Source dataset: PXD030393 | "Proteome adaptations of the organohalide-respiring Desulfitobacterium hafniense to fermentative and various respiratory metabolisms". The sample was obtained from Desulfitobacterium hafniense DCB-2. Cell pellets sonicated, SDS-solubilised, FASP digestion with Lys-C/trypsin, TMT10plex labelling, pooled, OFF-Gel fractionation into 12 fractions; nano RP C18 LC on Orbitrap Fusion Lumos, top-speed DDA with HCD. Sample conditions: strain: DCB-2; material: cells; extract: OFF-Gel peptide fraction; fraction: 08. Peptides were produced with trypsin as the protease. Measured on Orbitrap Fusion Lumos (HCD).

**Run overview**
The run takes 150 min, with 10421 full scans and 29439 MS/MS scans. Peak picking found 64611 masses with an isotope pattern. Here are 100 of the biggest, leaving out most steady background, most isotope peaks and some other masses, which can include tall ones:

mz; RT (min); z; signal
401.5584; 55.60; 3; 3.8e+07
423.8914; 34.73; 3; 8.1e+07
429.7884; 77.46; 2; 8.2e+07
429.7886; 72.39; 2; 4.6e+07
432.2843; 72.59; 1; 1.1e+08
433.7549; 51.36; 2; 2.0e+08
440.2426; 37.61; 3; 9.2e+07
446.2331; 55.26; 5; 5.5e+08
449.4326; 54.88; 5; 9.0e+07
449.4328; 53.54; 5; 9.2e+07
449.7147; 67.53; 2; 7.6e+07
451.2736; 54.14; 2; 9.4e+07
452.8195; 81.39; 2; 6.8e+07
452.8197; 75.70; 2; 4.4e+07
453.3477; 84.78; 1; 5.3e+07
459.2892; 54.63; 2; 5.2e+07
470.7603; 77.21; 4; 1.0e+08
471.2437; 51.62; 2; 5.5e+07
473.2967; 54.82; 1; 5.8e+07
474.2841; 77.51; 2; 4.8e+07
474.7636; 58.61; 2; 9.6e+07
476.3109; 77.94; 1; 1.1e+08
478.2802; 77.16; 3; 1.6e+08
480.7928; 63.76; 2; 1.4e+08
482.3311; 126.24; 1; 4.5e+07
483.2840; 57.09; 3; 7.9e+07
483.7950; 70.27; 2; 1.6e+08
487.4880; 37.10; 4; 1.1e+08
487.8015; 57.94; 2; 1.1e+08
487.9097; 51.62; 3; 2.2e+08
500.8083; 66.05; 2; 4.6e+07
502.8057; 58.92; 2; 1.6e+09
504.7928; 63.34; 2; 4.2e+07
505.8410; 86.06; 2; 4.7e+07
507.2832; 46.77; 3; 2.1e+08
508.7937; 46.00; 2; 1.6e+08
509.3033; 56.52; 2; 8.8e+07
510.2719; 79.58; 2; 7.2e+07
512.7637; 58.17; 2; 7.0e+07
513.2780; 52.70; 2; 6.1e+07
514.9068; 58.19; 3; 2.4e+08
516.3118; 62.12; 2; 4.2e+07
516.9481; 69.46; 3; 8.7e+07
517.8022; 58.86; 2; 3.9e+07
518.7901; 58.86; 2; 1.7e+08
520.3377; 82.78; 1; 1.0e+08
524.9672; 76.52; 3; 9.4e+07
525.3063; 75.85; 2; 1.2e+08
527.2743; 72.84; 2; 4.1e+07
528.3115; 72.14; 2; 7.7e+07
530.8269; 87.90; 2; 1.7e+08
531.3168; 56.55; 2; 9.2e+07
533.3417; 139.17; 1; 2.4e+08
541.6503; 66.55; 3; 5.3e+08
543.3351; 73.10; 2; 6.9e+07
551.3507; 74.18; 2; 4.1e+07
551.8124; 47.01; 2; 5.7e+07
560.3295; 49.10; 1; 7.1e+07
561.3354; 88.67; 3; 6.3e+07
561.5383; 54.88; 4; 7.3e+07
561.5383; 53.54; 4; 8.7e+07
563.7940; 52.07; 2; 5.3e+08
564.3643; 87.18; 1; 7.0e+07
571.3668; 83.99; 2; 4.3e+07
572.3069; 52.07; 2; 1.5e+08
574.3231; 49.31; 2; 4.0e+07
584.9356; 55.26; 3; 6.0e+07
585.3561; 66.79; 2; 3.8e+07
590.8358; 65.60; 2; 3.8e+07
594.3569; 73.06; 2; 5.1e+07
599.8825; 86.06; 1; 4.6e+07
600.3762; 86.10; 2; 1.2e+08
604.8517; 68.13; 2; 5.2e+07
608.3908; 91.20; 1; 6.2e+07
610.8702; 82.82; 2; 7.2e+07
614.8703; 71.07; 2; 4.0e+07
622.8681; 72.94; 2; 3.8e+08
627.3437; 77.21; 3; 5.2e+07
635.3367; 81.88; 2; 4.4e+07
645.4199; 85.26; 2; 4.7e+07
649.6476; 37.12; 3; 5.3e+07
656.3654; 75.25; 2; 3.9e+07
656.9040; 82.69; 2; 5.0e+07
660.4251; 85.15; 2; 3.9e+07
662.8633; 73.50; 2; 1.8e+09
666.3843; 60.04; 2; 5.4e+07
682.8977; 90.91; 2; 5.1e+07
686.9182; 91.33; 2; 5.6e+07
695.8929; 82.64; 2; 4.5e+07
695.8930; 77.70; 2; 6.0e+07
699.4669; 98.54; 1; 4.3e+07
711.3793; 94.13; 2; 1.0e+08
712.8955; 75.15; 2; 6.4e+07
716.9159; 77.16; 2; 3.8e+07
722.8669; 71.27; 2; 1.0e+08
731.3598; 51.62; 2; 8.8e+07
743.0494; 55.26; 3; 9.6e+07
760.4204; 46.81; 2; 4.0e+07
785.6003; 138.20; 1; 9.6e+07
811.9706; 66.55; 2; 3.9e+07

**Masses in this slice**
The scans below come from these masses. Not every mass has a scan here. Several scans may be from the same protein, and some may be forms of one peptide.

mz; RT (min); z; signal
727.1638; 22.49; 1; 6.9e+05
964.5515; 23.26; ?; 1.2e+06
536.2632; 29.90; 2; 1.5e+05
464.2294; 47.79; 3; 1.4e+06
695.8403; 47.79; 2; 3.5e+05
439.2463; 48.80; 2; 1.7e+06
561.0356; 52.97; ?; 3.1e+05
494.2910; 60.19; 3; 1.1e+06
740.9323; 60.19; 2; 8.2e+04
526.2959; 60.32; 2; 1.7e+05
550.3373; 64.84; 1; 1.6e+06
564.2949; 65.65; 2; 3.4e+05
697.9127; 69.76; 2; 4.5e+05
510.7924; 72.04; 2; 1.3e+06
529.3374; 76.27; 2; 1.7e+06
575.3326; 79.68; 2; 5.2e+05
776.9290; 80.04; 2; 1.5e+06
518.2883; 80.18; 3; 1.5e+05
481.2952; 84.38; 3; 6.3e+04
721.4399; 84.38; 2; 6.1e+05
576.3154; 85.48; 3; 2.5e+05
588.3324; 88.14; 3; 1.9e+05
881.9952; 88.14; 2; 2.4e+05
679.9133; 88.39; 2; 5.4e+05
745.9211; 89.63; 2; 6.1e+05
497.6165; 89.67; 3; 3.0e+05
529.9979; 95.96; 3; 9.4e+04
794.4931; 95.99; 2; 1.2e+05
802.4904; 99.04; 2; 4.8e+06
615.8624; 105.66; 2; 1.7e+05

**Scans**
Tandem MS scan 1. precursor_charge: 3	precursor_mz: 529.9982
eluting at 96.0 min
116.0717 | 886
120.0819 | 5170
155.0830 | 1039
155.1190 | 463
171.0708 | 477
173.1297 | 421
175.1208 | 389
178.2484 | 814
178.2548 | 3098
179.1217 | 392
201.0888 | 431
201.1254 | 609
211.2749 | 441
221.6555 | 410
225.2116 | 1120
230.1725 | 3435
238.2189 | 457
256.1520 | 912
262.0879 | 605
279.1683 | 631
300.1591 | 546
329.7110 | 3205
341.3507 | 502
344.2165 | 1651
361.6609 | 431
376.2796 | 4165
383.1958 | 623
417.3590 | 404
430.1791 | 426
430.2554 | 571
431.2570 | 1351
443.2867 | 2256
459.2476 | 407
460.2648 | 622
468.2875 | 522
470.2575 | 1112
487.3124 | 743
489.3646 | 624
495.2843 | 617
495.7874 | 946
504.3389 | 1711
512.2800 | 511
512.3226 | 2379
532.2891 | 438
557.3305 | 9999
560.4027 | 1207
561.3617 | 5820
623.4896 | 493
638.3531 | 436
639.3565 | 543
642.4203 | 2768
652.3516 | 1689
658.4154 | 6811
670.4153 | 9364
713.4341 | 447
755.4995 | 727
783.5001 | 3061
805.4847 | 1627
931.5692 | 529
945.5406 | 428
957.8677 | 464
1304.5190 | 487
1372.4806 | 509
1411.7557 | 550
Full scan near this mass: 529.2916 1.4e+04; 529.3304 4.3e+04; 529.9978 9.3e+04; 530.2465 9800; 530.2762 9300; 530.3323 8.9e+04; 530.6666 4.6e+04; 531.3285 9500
Assigned peaks: 376.2796 y1 | 504.3389 y2 | 561.3617 y3 | 658.4154 y4 | 329.7110 y4(2+) | 805.4847 y5 | 344.2165 b1 | 443.2867 b2 | 557.3305 b3 | 670.4153 b4 | 783.5001 b5 | 487.3124 y2-NH3 | 642.4203 a4 | 155.0830 internal PG | 120.0819 immonium F | 230.1725 cleaved tag
Suggested sequence: (+229.16)-NVNLIFPGQK(+229.16)
Estimated probability: 99%
Runners-up: none

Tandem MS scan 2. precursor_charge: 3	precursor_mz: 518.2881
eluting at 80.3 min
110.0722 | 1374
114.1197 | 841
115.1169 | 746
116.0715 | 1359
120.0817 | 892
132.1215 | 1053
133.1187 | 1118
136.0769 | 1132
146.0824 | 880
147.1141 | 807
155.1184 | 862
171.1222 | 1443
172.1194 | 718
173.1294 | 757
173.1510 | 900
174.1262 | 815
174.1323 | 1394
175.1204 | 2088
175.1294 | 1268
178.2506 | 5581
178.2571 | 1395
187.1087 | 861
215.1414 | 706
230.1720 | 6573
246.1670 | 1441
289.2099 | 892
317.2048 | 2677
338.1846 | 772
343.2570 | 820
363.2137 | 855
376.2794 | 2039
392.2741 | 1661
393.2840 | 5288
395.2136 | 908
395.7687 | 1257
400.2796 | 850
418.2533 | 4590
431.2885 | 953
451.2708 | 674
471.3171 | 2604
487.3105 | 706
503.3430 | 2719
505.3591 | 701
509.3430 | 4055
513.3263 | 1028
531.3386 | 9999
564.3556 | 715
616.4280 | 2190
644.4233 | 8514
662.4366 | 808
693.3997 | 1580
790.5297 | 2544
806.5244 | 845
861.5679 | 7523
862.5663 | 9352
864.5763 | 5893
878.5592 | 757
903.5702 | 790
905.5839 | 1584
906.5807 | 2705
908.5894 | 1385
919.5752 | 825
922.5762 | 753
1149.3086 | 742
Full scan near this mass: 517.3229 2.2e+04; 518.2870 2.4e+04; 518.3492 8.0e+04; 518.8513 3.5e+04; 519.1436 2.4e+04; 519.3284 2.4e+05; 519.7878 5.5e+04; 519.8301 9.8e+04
Assigned peaks: 175.1204 y1 | 338.1846 y2 | 451.2708 y3 | 564.3556 y4 | 693.3997 y5 | 400.2796 b2 | 471.3171 b3 | 136.0769 immonium Y | 230.1720 cleaved tag
Suggested sequence: (+229.16)-GLAM(+15.99)NGAEIIYR
Estimated probability: 90%
Runners-up: none

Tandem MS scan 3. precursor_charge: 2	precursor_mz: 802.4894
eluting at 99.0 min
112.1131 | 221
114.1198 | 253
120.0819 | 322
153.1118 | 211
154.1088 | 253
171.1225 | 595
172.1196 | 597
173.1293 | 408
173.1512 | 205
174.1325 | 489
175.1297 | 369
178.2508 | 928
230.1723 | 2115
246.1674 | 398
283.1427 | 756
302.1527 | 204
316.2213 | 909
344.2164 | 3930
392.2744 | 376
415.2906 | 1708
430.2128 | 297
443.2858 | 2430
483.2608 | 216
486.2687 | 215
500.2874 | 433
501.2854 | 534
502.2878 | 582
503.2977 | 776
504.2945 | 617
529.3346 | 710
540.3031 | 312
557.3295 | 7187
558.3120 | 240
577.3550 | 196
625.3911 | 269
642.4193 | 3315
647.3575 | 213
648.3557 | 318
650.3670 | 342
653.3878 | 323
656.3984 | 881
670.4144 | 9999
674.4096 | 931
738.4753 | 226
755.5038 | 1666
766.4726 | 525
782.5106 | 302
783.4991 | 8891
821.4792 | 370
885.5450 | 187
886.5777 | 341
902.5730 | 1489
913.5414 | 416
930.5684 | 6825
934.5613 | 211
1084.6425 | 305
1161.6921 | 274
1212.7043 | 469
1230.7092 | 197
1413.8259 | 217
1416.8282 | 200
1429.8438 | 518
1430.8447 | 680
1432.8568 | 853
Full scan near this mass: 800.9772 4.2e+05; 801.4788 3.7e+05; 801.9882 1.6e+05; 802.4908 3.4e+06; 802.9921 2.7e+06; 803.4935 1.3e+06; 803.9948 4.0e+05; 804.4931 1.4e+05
Assigned peaks: no assignments
Suggested sequence: unidentified

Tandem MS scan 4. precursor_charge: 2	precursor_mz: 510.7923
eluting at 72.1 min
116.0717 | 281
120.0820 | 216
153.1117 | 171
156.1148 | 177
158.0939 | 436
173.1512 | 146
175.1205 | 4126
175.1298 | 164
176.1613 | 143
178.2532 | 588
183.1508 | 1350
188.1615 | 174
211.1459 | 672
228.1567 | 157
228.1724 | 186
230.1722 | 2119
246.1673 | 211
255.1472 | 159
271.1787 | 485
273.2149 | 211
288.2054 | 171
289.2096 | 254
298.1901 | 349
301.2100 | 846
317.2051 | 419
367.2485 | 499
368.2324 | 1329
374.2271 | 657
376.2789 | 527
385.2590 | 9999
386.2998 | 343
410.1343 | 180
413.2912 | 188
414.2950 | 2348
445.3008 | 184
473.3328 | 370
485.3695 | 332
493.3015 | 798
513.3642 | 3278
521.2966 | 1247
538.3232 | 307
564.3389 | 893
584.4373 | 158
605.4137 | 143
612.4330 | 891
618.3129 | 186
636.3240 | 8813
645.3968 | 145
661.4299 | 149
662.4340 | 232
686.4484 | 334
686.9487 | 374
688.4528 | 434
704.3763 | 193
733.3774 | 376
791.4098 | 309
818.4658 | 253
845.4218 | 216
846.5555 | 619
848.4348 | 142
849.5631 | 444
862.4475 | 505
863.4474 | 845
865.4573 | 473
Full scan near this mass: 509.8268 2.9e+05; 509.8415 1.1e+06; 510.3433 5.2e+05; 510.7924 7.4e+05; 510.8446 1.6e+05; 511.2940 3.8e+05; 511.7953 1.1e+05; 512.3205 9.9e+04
Assigned peaks: 175.1205 y1 | 288.2054 y2 | 385.2590 y3 | 704.3763 y6 | 317.2051 b1 | 374.2271 b2 | 521.2966 b3 | 636.3240 b4 | 733.3774 b5 | 158.0939 y1-NH3 | 271.1787 y2-NH3 | 367.2485 y3-H2O | 368.2324 y3-NH3 | 618.3129 b4-H2O | 289.2096 a1 | 493.3015 a3 | 183.1508 internal PI-CO | 211.1459 internal PI | 120.0820 immonium F | 230.1722 cleaved tag
Suggested sequence: (+229.16)-SGFDPIR
Estimated probability: 99%
Runners-up: none

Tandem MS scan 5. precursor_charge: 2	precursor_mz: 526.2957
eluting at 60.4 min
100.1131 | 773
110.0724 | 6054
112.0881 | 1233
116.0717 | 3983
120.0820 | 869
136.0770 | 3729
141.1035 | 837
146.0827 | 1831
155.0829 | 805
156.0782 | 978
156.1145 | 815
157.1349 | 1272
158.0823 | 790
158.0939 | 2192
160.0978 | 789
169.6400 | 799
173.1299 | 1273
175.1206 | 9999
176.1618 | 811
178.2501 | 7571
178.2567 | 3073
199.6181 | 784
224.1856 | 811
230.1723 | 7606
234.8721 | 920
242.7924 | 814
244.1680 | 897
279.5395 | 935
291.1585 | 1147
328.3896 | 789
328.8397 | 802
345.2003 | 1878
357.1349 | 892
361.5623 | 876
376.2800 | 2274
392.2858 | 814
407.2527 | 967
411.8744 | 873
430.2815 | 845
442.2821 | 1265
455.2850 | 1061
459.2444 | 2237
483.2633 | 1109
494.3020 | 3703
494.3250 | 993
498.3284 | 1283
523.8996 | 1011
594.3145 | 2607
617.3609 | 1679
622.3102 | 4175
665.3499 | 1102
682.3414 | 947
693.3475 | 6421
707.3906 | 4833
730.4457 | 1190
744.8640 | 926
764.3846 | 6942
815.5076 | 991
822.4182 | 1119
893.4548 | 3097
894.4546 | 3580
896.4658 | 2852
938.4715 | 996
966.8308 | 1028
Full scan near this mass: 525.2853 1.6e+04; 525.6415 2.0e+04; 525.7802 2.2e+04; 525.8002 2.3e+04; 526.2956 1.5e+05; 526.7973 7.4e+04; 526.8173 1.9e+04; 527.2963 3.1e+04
Assigned peaks: 175.1206 y1 | 430.2815 y4 | 707.3906 y6 | 345.2003 b1 | 459.2444 b2 | 622.3102 b3 | 693.3475 b4 | 764.3846 b5 | 158.0939 y1-NH3 | 594.3145 a3 | 665.3499 a4 | 112.0881 immonium R-NH3 | 136.0770 immonium Y | 230.1723 cleaved tag
Suggested sequence: (+229.16)-DNYAALR
Estimated probability: 75%
Runners-up: something else (prob. 25%)

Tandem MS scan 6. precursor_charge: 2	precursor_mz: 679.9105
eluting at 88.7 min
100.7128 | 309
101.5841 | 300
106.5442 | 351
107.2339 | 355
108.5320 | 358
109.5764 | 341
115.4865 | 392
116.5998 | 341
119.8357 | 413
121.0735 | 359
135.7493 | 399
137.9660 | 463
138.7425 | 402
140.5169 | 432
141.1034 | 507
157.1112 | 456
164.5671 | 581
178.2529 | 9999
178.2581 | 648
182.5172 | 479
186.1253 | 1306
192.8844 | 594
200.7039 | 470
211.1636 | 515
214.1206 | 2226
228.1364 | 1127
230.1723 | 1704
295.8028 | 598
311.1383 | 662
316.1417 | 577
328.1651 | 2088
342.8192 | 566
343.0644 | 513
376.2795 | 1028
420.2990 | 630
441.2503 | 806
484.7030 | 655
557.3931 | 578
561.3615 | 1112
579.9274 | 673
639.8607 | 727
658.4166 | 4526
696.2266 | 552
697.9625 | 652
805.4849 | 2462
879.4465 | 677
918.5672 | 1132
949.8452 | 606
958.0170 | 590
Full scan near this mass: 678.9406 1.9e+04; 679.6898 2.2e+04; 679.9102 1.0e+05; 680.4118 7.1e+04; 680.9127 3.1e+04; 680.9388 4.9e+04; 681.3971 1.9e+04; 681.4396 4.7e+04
Against scan 1, the neutral mass is about 229.17 Da lighter. Recurring here: that scan's y1, y3, y4 and y5. Moved by the same mass: that scan's b2 to 214.1206, b3 to 328.1651, b4 to 441.2503.
Assigned peaks: 376.2795 y1 | 561.3615 y3 | 658.4166 y4 | 805.4849 y5 | 918.5672 y6 | 214.1206 b2 | 328.1651 b3 | 441.2503 b4 | 311.1383 b3-NH3 | 186.1253 a2 | 230.1723 cleaved tag
Suggested sequence: NVNLIFPGQK(+229.16)
Estimated probability: 99%
Runners-up: none

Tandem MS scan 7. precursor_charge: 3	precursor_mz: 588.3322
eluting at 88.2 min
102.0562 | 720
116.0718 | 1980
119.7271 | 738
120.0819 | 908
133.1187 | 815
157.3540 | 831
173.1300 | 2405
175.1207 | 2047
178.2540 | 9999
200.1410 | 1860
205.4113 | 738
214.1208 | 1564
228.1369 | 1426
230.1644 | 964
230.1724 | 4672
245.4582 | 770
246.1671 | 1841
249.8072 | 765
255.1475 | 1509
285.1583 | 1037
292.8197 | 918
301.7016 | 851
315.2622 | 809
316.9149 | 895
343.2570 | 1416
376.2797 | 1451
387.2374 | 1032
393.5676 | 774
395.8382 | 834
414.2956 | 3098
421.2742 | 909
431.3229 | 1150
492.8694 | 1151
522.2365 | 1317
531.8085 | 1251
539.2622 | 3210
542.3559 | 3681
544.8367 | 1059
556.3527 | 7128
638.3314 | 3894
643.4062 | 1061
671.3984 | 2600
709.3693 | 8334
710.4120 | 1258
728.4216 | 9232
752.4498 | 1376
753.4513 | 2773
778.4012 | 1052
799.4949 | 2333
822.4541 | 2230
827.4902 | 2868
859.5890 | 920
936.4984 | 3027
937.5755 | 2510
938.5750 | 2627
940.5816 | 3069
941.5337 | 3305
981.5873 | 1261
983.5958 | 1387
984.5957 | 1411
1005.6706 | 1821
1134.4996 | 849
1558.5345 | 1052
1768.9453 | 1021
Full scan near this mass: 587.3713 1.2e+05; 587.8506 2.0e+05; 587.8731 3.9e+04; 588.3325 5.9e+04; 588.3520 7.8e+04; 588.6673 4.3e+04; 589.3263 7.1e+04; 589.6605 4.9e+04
Assigned peaks: 175.1207 y1 | 539.2622 y4 | 638.3314 y5 | 709.3693 y6 | 822.4541 y7 | 936.4984 y8 | 343.2570 b1 | 414.2956 b2 | 542.3559 b3 | 671.3984 b4 | 728.4216 b5 | 827.4902 b6 | 941.5337 b7 | 522.2365 y4-NH3 | 710.4120 b5-H2O | 315.2622 a1 | 643.4062 a4 | 799.4949 a6 | 285.1583 internal AVN | 102.0562 immonium E | 230.1724 cleaved tag
Suggested sequence: (+229.16)-LAQEGVNIAVNYSR
Estimated probability: 99%
Runners-up: none

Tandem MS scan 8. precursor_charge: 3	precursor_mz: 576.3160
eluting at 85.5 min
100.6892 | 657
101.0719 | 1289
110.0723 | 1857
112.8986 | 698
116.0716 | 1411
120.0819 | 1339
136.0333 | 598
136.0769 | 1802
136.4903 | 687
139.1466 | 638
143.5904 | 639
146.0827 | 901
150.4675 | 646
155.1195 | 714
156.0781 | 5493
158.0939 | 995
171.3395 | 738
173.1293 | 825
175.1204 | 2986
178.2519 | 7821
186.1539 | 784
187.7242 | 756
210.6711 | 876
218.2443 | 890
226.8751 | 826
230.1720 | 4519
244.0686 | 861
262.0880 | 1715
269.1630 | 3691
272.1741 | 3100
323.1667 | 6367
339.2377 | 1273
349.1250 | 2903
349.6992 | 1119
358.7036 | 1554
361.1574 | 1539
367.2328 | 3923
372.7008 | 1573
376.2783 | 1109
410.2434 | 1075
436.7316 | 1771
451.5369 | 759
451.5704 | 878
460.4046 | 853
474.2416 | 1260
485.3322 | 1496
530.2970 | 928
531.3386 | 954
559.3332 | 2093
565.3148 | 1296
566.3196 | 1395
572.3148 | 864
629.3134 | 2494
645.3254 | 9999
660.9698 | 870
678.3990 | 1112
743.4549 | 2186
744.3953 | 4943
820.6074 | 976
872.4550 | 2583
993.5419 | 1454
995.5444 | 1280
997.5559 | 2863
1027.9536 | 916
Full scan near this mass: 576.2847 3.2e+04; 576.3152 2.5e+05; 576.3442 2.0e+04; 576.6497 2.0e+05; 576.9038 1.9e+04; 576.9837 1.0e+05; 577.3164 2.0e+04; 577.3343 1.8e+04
Assigned peaks: 156.0781 y1 | 269.1630 y2 | 629.3134 y6 | 367.2328 b1 | 530.2970 b2 | 645.3254 b3 | 323.1667 b3(2+) | 744.3953 b4 | 372.7008 b4(2+) | 872.4550 b5 | 436.7316 b5(2+) | 565.3148 y6-CH4SO | 678.3990 y7-CH4SO | 339.2377 a1 | 262.0880 internal GGM(+15.99) | 361.1574 internal GGM(+15.99)V | 101.0719 immonium Q | 110.0723 immonium H | 136.0769 immonium Y | 230.1720 cleaved tag
Suggested sequence: (+229.16)-HYDVQLIGGM(+15.99)VLH
Estimated probability: 99%
Runners-up: none

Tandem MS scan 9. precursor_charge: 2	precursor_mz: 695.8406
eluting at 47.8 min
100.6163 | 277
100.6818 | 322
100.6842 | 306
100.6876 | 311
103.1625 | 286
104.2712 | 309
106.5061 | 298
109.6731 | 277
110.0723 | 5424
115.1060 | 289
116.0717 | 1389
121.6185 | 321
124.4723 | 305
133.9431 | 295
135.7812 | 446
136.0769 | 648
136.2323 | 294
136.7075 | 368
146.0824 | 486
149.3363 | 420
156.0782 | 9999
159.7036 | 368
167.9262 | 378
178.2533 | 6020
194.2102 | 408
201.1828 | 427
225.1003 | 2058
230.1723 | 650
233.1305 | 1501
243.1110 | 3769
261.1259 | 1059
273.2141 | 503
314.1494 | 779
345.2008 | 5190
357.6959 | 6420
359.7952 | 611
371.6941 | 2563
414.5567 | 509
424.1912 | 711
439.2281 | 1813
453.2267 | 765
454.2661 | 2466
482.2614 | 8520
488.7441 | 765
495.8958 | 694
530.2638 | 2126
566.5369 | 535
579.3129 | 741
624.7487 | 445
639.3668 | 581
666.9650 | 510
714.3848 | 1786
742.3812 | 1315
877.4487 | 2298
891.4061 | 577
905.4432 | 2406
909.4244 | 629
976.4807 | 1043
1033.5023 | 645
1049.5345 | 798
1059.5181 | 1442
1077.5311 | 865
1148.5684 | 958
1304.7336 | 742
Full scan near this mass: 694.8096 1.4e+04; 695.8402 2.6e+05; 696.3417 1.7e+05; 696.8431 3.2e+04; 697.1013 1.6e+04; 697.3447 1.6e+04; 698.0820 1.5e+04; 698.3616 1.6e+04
Assigned peaks: 156.0782 y1 | 243.1110 y2 | 314.1494 y3 | 909.4244 y8 | 345.2008 b1 | 482.2614 b2 | 579.3129 b3 | 742.3812 b4 | 905.4432 b5 | 453.2267 b5(2+) | 976.4807 b6 | 488.7441 b6(2+) | 1077.5311 b7 | 1148.5684 b8 | 225.1003 y2-H2O | 891.4061 y8-H2O | 1059.5181 b7-H2O | 530.2638 b7-H2O(2+) | 454.2661 a2 | 714.3848 a4 | 877.4487 a5 | 1049.5345 a7 | 233.1305 internal PY-CO | 261.1259 internal PY | 424.1912 internal PYY | 110.0723 immonium H | 136.0769 immonium Y | 230.1723 cleaved tag
Suggested sequence: (+229.16)-DHPYYATASH
Estimated probability: 99%
Runners-up: none

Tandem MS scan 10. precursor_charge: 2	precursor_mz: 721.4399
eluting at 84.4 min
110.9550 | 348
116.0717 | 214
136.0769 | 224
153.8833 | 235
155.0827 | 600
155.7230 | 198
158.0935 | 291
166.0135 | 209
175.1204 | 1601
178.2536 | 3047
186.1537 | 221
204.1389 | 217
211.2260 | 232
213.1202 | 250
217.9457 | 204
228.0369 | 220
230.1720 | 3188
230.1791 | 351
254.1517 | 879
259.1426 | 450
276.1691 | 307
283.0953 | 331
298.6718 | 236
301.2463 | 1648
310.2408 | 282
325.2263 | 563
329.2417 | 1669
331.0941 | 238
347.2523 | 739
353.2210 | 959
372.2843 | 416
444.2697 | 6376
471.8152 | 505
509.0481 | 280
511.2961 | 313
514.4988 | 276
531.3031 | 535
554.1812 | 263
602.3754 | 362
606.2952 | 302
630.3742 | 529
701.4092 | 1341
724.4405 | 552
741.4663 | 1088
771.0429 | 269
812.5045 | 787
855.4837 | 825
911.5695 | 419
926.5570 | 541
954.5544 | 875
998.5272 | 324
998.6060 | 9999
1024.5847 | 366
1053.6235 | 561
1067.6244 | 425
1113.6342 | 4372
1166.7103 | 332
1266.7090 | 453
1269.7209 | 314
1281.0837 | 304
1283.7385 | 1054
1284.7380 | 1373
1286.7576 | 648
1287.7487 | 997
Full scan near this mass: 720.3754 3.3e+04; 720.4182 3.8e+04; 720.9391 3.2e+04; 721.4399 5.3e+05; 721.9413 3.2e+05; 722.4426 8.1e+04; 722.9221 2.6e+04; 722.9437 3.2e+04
Assigned peaks: 175.1204 y1 | 276.1691 y2 | 741.4663 y7 | 812.5045 y8 | 911.5695 y9 | 998.6060 y10 | 1113.6342 y11 | 329.2417 b1 | 444.2697 b2 | 531.3031 b3 | 630.3742 b4 | 701.4092 b5 | 855.4837 b7 | 954.5544 b8 | 1053.6235 b9 | 1166.7103 b10 | 158.0935 y1-NH3 | 259.1426 y2-NH3 | 724.4405 y7-NH3 | 301.2463 a1 | 602.3754 a4 | 926.5570 a8 | 155.0827 internal PG | 254.1517 internal PGV | 353.2210 internal PGVV | 230.1720 cleaved tag
Suggested sequence: (+229.16)-VN(+0.98)SVAPGVVLTR
Estimated probability: 99%
Runners-up: none

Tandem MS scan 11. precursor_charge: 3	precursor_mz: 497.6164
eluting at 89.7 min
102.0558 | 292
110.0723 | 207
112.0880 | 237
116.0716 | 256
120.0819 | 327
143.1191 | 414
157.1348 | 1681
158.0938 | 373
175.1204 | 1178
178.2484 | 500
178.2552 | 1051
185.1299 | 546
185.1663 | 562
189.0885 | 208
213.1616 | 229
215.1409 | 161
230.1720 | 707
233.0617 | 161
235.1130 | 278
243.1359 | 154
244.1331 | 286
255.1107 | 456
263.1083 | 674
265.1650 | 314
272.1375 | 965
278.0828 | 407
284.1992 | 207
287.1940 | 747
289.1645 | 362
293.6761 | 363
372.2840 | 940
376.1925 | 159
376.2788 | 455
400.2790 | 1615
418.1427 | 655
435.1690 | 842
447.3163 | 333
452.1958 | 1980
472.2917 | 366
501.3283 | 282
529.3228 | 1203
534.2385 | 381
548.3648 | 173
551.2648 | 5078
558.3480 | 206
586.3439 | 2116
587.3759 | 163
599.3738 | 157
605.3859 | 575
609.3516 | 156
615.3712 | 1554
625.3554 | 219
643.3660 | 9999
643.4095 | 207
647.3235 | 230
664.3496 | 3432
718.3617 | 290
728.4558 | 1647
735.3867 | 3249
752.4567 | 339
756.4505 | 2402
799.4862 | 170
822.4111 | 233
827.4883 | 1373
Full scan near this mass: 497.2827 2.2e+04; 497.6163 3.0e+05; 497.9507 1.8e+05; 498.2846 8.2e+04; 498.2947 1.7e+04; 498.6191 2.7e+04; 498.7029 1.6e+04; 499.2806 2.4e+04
Assigned peaks: 175.1204 y1 | 289.1645 y2 | 452.1958 y3 | 551.2648 y4 | 664.3496 y5 | 735.3867 y6 | 287.1940 b1 | 400.2790 b2 | 529.3228 b3 | 586.3439 b4 | 643.3660 b5 | 756.4505 b6 | 827.4883 b7 | 158.0938 y1-NH3 | 272.1375 y2-NH3 | 435.1690 y3-NH3 | 534.2385 y4-NH3 | 647.3235 y5-NH3 | 718.3617 y6-NH3 | 625.3554 b5-H2O | 372.2840 a2 | 501.3283 a3 | 558.3480 a4 | 615.3712 a5 | 728.4558 a6 | 157.1348 internal IA-CO | 185.1299 internal IA | 185.1663 internal LV-CO | 213.1616 internal LV | 215.1409 internal LE-CO | 235.1130 internal VM(+31.99)-CO | 243.1359 internal LE | 263.1083 internal VM(+31.99) | 278.0828 internal M(+31.99)N | 284.1992 internal ALV | 376.1925 internal LVM(+31.99) | 102.0558 immonium E | 112.0880 immonium R-NH3 | 230.1720 cleaved tag
Suggested sequence: (+229.16)-GLEGGIALVM(+31.99)NR
Estimated probability: 90%
Runners-up: none

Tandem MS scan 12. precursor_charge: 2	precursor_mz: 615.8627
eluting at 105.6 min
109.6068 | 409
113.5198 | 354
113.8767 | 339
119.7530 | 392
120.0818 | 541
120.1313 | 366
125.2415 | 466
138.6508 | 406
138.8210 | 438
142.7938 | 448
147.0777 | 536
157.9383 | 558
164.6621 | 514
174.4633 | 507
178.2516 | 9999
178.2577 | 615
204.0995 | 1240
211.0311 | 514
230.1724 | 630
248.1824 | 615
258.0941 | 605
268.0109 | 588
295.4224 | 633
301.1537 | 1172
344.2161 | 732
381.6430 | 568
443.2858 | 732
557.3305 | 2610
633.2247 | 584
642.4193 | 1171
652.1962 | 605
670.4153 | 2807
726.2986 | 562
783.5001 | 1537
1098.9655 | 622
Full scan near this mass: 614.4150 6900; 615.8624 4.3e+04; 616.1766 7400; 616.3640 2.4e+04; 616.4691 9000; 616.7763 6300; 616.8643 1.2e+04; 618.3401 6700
Against scan 1, the neutral mass is about 357.26 Da lighter. The peaks in common include scan 1's b1, b2, b3, b4 and b5. Moved by the same mass: scan 1's y2 to 147.0777 (y1 here), y3 to 204.0995 (y2 here), y4 to 301.1537 (y3 here).
Assigned peaks: 147.0777 y1 | 204.0995 y2 | 301.1537 y3 | 344.2161 b1 | 443.2858 b2 | 557.3305 b3 | 670.4153 b4 | 783.5001 b5 | 642.4193 a4 | 120.0818 immonium F | 230.1724 cleaved tag
Suggested sequence: (+229.16)-NVNLIFPGQ
Estimated probability: 99%
Runners-up: none

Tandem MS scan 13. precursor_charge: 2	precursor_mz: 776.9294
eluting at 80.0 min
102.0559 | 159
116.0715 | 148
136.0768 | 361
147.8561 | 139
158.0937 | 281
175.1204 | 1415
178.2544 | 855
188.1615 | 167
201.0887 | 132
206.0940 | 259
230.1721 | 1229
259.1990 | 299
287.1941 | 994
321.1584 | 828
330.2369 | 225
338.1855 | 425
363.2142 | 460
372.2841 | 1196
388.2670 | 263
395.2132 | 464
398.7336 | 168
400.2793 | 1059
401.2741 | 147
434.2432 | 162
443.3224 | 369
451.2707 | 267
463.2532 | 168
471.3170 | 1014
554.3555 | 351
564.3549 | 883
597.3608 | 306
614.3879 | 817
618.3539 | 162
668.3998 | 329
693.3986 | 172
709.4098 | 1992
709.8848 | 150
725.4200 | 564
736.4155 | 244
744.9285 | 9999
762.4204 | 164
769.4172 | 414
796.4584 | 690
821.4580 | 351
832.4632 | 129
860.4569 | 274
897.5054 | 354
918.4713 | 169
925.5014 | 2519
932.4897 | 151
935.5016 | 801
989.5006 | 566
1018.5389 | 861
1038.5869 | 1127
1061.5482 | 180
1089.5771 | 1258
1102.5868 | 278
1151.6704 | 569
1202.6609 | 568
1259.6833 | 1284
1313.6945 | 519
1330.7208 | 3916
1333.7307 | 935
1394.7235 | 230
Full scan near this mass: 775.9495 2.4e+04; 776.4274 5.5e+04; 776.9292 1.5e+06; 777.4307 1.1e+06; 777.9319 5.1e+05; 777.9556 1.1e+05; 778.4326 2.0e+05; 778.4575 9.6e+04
The same neutral mass as scan 2, in a different charge state and at about the same time. Shared peaks include that scan's b2, b3, y1, y2, y3, y4 and y5.
Assigned peaks: 175.1204 y1 | 338.1855 y2 | 451.2707 y3 | 564.3549 y4 | 693.3986 y5 | 821.4580 y7 | 935.5016 y8 | 287.1941 b1 | 400.2793 b2 | 471.3170 b3 | 618.3539 b4 | 860.4569 b7 | 989.5006 b8 | 1102.5868 b9 | 158.0937 y1-NH3 | 321.1584 y2-NH3 | 434.2432 y3-NH3 | 918.4713 y8-NH3 | 1018.5389 y9-CH4SO | 1089.5771 y10-CH4SO | 1202.6609 y11-CH4SO | 554.3555 b4-CH4SO | 668.3998 b5-CH4SO | 725.4200 b6-CH4SO | 796.4584 b7-CH4SO | 925.5014 b8-CH4SO | 1038.5869 b9-CH4SO | 1151.6704 b10-CH4SO | 259.1990 a1 | 372.2841 a2 | 443.3224 a3 | 832.4632 a7 | 744.9285 parent-CH4SO(2+) | 102.0559 immonium E | 136.0768 immonium Y | 230.1721 cleaved tag
Suggested sequence: (+229.16)-GLAM(+15.99)NGAEIIYR
Estimated probability: 99%
Runners-up: none

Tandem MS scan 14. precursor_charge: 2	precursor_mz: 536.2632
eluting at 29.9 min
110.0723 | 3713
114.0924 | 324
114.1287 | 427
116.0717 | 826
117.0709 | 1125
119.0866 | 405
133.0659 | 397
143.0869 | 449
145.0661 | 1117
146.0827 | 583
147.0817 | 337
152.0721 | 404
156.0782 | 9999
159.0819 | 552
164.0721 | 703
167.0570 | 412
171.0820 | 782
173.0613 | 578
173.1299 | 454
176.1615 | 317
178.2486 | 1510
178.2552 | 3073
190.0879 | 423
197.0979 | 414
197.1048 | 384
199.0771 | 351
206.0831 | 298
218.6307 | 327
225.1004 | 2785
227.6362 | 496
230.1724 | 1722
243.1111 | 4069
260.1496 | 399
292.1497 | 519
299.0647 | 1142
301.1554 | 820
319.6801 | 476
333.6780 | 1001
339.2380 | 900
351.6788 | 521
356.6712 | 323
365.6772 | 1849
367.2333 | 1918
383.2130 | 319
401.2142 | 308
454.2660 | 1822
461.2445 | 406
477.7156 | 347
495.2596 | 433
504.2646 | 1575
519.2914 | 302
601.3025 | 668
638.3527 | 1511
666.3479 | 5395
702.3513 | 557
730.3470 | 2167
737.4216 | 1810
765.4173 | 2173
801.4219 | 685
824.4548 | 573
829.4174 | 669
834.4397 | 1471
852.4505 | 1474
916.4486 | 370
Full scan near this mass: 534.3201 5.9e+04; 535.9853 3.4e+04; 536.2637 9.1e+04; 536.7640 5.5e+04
Assigned peaks: 156.0782 y1 | 243.1111 y2 | 367.2333 b1 | 454.2660 b2 | 601.3025 b3 | 730.3470 b4 | 365.6772 b4(2+) | 829.4174 b5 | 916.4486 b6 | 225.1004 y2-H2O | 666.3479 b4-CH4SO | 356.6712 b4-H2O(2+) | 765.4173 b5-CH4SO | 852.4505 b6-CH4SO | 339.2380 a1 | 702.3513 a4 | 801.4219 a5 | 504.2646 parent-CH4SO(2+) | 110.0723 immonium H | 230.1724 cleaved tag
Suggested sequence: (+229.16)-HSM(+15.99)EVSH
Estimated probability: 99%
Runners-up: none

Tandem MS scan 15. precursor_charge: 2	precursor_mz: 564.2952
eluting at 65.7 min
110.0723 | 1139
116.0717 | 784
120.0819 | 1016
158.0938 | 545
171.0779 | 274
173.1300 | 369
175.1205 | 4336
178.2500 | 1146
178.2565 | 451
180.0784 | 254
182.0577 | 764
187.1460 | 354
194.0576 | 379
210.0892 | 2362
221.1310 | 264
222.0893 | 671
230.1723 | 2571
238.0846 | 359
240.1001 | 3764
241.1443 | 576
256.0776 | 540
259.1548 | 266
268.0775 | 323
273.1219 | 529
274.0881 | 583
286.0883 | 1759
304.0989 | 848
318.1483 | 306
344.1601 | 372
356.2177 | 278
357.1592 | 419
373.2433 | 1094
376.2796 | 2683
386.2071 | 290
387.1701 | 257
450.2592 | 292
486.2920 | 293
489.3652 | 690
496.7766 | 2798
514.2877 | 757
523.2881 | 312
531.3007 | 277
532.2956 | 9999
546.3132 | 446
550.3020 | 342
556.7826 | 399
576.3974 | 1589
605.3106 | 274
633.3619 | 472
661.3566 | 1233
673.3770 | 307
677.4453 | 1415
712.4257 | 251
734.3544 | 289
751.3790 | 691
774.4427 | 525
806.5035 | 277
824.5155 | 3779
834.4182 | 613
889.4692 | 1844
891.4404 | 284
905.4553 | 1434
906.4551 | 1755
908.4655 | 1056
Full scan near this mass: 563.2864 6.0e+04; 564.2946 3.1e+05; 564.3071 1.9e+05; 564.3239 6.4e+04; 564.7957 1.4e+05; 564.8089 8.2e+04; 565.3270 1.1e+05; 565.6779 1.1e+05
Assigned peaks: 175.1205 y1 | 550.3020 y4 | 751.3790 y6 | 158.0938 y1-NH3 | 273.1219 y2-NH3 | 386.2071 y3-NH3 | 532.2956 y4-H2O | 734.3544 y6-NH3 | 120.0819 immonium F | 230.1723 cleaved tag
Suggested sequence: (+229.16)-M(+15.99)NSFLDR
Estimated probability: 95%
Runners-up: none

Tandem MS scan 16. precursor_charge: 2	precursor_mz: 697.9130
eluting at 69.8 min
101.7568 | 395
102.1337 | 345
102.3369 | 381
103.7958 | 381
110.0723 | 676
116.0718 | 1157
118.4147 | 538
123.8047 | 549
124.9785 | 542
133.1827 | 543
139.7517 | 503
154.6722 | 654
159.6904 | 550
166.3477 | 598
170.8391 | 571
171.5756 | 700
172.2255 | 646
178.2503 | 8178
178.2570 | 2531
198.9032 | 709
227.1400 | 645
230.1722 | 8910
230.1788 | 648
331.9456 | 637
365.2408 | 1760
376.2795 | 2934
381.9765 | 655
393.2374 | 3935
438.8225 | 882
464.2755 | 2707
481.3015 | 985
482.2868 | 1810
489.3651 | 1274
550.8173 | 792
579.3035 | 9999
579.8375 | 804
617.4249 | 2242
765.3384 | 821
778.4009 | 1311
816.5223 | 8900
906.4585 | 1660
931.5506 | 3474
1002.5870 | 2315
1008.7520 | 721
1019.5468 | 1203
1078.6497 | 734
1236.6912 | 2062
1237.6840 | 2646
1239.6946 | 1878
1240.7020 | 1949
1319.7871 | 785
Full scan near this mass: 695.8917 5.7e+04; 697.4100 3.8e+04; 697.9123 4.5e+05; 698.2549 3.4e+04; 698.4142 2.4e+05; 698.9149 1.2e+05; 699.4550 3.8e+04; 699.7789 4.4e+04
Assigned peaks: 376.2795 y1 | 489.3651 y2 | 617.4249 y3 | 816.5223 y5 | 931.5506 y6 | 1002.5870 y7 | 393.2374 b1 | 464.2755 b2 | 579.3035 b3 | 778.4009 b5 | 906.4585 b6 | 1019.5468 b7 | 365.2408 a1 | 230.1722 cleaved tag
Suggested sequence: (+229.16)-YAN(+0.98)AQQLK(+229.16)
Estimated probability: 99%
Runners-up: none

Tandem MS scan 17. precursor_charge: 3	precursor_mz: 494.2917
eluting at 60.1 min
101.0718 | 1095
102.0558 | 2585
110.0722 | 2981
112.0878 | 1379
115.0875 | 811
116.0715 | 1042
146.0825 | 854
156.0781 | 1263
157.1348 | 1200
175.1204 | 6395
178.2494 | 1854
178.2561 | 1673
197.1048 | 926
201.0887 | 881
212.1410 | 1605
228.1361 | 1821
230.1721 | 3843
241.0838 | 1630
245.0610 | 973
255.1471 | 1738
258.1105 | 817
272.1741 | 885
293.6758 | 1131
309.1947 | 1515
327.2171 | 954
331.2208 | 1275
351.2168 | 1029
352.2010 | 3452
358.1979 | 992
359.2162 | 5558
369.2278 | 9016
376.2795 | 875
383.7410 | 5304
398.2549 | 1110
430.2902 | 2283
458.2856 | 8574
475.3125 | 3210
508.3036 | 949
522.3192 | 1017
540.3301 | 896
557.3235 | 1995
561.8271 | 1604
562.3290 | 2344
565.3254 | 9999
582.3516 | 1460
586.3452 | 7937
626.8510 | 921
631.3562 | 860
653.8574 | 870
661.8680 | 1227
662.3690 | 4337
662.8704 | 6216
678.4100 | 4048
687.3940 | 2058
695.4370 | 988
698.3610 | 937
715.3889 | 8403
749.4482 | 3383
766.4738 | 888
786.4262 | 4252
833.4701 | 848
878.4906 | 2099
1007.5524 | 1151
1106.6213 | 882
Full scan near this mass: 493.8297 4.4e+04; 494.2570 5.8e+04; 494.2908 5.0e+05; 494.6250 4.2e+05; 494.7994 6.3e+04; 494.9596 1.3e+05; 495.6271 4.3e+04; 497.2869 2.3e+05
Assigned peaks: 175.1204 y1 | 272.1741 y2 | 369.2278 y3 | 582.3516 y5 | 695.4370 y6 | 766.4738 y7 | 383.7410 y7(2+) | 561.8271 y10(2+) | 359.2162 b1 | 458.2856 b2 | 586.3452 b3 | 715.3889 b4 | 786.4262 b5 | 255.1471 y2-NH3 | 351.2168 y3-H2O | 352.2010 y3-NH3 | 508.3036 y4-NH3 | 565.3254 y5-NH3 | 678.4100 y6-NH3 | 749.4482 y7-NH3 | 878.4906 y8-NH3 | 698.3610 b4-NH3 | 331.2208 a1 | 430.2902 a2 | 687.3940 a4 | 201.0887 internal EA | 228.1361 internal VQ | 258.1105 internal QE | 327.2171 internal LGR | 398.2549 internal ALGR | 101.0718 immonium Q | 102.0558 immonium E | 112.0878 immonium R-NH3 | 230.1721 cleaved tag
Suggested sequence: (+229.16)-EVQEALGRPPR
Estimated probability: 99%
Runners-up: none

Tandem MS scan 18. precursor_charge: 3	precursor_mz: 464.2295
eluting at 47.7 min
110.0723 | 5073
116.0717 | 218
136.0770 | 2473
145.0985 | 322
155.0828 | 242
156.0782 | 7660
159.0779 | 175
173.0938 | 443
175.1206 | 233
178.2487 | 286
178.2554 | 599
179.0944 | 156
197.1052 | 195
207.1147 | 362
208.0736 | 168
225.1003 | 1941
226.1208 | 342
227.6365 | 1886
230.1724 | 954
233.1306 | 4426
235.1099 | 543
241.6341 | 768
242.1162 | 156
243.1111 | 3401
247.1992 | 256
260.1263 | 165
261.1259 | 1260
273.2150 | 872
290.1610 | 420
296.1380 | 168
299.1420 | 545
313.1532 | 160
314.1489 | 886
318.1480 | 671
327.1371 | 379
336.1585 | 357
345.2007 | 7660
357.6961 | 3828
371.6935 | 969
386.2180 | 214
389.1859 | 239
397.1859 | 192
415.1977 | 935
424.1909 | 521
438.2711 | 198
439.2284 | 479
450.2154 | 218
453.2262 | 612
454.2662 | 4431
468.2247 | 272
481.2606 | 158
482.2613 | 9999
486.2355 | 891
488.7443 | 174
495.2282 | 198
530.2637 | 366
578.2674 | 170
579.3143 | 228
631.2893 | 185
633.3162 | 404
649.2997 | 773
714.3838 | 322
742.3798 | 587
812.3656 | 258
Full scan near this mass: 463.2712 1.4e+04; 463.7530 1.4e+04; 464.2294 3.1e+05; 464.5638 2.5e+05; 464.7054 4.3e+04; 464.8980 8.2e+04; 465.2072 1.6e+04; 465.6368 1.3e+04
Same neutral mass as scan 9, at another charge and at about the same time. Recurring here: that scan's b2, b3, b4, b5(2+), b6(2+), y1, y2 and y3.
Assigned peaks: 156.0782 y1 | 243.1111 y2 | 314.1489 y3 | 415.1977 y4 | 486.2355 y5 | 649.2997 y6 | 812.3656 y7 | 345.2007 b1 | 482.2613 b2 | 241.6341 b2(2+) | 579.3143 b3 | 290.1610 b3(2+) | 742.3798 b4 | 371.6935 b4(2+) | 453.2262 b5(2+) | 488.7443 b6(2+) | 225.1003 y2-H2O | 296.1380 y3-H2O | 397.1859 y4-H2O | 468.2247 y5-H2O | 631.2893 y6-H2O | 530.2637 b7-H2O(2+) | 454.2662 a2 | 714.3838 a4 | 145.0985 internal AT-CO | 155.0828 internal AT-H2O | 159.0779 internal AS | 173.0938 internal AT | 207.1147 internal YA-CO | 233.1306 internal PY-CO | 235.1099 internal YA | 242.1162 internal TAS-H2O | 260.1263 internal TAS | 261.1259 internal PY | 299.1420 internal YY-CO | 318.1480 internal YAT-H2O | 327.1371 internal YY | 336.1585 internal YAT | 424.1909 internal PYY | 495.2282 internal PYYA | 110.0723 immonium H | 136.0770 immonium Y | 230.1724 cleaved tag
Suggested sequence: (+229.16)-DHPYYATASH
Estimated probability: 99%
Runners-up: none

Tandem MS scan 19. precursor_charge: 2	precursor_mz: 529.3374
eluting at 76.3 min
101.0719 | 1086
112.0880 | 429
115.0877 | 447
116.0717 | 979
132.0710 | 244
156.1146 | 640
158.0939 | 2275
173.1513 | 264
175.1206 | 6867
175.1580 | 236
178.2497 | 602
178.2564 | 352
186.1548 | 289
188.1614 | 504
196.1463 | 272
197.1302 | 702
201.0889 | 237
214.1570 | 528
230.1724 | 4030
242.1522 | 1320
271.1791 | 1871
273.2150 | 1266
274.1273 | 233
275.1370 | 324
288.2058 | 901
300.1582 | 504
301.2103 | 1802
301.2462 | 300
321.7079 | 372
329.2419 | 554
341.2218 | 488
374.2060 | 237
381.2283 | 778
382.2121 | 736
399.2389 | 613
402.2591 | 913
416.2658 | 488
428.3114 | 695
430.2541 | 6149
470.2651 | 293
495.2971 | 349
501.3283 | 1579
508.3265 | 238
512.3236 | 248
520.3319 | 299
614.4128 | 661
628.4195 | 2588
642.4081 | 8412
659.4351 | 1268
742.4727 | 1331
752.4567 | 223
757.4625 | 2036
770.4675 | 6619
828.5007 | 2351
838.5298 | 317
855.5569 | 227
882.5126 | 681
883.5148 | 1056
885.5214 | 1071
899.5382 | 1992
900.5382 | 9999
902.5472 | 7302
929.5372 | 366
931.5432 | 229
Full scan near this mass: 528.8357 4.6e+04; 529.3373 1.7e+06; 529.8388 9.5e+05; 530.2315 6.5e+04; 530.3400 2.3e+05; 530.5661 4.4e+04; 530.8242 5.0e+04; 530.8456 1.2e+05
Assigned peaks: 175.1206 y1 | 288.2058 y2 | 416.2658 y3 | 628.4195 y5 | 757.4625 y6 | 301.2103 b1 | 430.2541 b2 | 642.4081 b4 | 770.4675 b5 | 158.0939 y1-NH3 | 271.1791 y2-NH3 | 399.2389 y3-NH3 | 512.3236 y4-NH3 | 752.4567 b5-H2O | 273.2150 a1 | 402.2591 a2 | 501.3283 a3 | 614.4128 a4 | 742.4727 a5 | 520.3319 parent-H2O(2+) | 214.1570 internal LQ-CO | 242.1522 internal LQ | 341.2218 internal VLQ | 470.2651 internal EVLQ | 101.0719 immonium Q | 112.0880 immonium R-NH3 | 230.1724 cleaved tag
Suggested sequence: (+229.16)-AEVLQIR
Estimated probability: 55%
Runners-up: something else (prob. 45%)

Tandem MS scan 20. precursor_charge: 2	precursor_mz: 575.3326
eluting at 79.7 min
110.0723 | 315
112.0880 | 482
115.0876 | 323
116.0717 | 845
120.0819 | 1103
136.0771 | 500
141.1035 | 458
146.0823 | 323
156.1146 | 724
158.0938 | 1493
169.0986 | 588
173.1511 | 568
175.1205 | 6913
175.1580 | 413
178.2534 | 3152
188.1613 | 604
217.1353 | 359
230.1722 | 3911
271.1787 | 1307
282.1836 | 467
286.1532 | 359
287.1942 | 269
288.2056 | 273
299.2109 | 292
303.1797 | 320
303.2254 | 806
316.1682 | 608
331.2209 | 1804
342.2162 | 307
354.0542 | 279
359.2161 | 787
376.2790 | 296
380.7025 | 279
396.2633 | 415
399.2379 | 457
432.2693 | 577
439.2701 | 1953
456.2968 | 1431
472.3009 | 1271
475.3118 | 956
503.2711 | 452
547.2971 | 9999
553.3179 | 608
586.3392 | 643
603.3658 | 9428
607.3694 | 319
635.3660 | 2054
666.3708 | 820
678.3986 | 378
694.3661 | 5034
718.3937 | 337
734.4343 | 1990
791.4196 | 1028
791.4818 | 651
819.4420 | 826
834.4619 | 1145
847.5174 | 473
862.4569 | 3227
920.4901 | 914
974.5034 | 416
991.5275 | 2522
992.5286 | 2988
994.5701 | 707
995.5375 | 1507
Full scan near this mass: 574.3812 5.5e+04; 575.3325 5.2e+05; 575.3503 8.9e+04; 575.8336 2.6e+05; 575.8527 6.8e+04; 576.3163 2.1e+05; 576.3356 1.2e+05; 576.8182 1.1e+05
Assigned peaks: 175.1205 y1 | 288.2056 y2 | 456.2968 y4 | 603.3658 y5 | 718.3937 y6 | 819.4420 y7 | 331.2209 b1 | 432.2693 b2 | 547.2971 b3 | 694.3661 b4 | 791.4196 b5 | 862.4569 b6 | 158.0938 y1-NH3 | 271.1787 y2-NH3 | 342.2162 y3-NH3 | 439.2701 y4-NH3 | 586.3392 y5-NH3 | 303.2254 a1 | 666.3708 a4 | 834.4619 a6 | 141.1035 internal PA-CO | 169.0986 internal PA | 282.1836 internal PAL | 316.1682 internal FPA | 112.0880 immonium R-NH3 | 120.0819 immonium F | 230.1722 cleaved tag
Suggested sequence: (+229.16)-TTDFPALR
Estimated probability: 99%
Runners-up: none

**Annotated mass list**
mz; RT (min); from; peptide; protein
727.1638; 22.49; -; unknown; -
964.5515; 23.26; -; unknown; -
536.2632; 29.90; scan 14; (+229.16)-HSM(+15.99)EVSH; rny
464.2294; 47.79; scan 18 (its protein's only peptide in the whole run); (+229.16)-DHPYYATASH; Phosphoribulokinase/uridine kinase (B8G016) (rests on one peptide)
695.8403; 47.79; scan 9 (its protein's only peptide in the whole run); (+229.16)-DHPYYATASH; Phosphoribulokinase/uridine kinase (B8G016) (rests on one peptide)
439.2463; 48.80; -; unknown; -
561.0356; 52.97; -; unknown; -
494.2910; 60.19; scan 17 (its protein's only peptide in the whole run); (+229.16)-EVQEALGRPPR; Aminotransferase class V (B8FTI3) (rests on one peptide)
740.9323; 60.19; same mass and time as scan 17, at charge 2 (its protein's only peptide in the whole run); (+229.16)-EVQEALGRPPR; Aminotransferase class V (B8FTI3) (rests on one peptide)
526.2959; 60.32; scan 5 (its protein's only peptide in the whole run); (+229.16)-DNYAALR (uncertain); Peptidase M23 (B8FRR4), if the peptide is right (rests on one peptide)
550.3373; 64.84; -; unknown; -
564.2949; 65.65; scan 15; (+229.16)-M(+15.99)NSFLDR; Methyl-accepting chemotaxis sensory transducer (B8FVG5)
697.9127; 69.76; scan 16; (+229.16)-YAN(+0.98)AQQLK(+229.16); FAD linked oxidase domain protein (B8FVI6)
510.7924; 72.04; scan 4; (+229.16)-SGFDPIR; rny
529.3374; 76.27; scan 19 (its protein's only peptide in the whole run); (+229.16)-AEVLQIR (uncertain); Binding-protein-dependent transport systems inner membrane component (B8G0X7), if the peptide is right (rests on one peptide)
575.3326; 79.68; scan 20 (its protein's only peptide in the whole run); (+229.16)-TTDFPALR; Haloacid dehalogenase domain protein hydrolase (B8G044) (rests on one peptide)
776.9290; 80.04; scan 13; (+229.16)-GLAM(+15.99)NGAEIIYR; Nitrilase/cyanide hydratase and apolipoprotein N-acyltransferase (B8G0V2)
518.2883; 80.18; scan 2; (+229.16)-GLAM(+15.99)NGAEIIYR; Nitrilase/cyanide hydratase and apolipoprotein N-acyltransferase (B8G0V2)
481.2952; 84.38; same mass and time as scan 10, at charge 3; (+229.16)-VN(+0.98)SVAPGVVLTR; Short-chain dehydrogenase/reductase SDR (B8G2K9)
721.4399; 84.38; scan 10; (+229.16)-VN(+0.98)SVAPGVVLTR; Short-chain dehydrogenase/reductase SDR (B8G2K9)
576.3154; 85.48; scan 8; (+229.16)-HYDVQLIGGM(+15.99)VLH; secA
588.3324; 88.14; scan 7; (+229.16)-LAQEGVNIAVNYSR; Short-chain dehydrogenase/reductase SDR (B8G2K9)
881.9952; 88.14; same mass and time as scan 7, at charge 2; (+229.16)-LAQEGVNIAVNYSR; Short-chain dehydrogenase/reductase SDR (B8G2K9)
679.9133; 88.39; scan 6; NVNLIFPGQK(+229.16); Peptidoglycan-binding LysM (B8FSR2)
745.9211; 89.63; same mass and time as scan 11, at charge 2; (+229.16)-GLEGGIALVM(+31.99)NR; FAD linked oxidase domain protein (B8FVI6)
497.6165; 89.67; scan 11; (+229.16)-GLEGGIALVM(+31.99)NR; FAD linked oxidase domain protein (B8FVI6)
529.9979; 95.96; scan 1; (+229.16)-NVNLIFPGQK(+229.16); Peptidoglycan-binding LysM (B8FSR2)
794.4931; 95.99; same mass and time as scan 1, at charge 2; (+229.16)-NVNLIFPGQK(+229.16); Peptidoglycan-binding LysM (B8FSR2)
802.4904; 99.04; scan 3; unknown; -
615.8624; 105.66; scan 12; (+229.16)-NVNLIFPGQ; Peptidoglycan-binding LysM (B8FSR2)

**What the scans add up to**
- Scans 1, 6 and 12: 2 peptides of Peptidoglycan-binding LysM (Dhaf_2242, B8FSR2). These scans cover residues 101-110 of its 334 residues.
- Scans 4 and 14: 2 peptides of Ribonuclease Y (rny, Q24W62). These scans cover residues 260-266 and 343-349 of its 524 residues.
- Scans 7 and 10: 2 peptides of Short-chain dehydrogenase/reductase SDR (Dhaf_3341, B8G2K9). These scans cover residues 24-37 and 180-191 of its 245 residues.
- Scans 11 and 16: 2 peptides of FAD linked oxidase domain protein (Dhaf_4383, B8FVI6). These scans cover residues 52-59 and 71-82 of its 430 residues.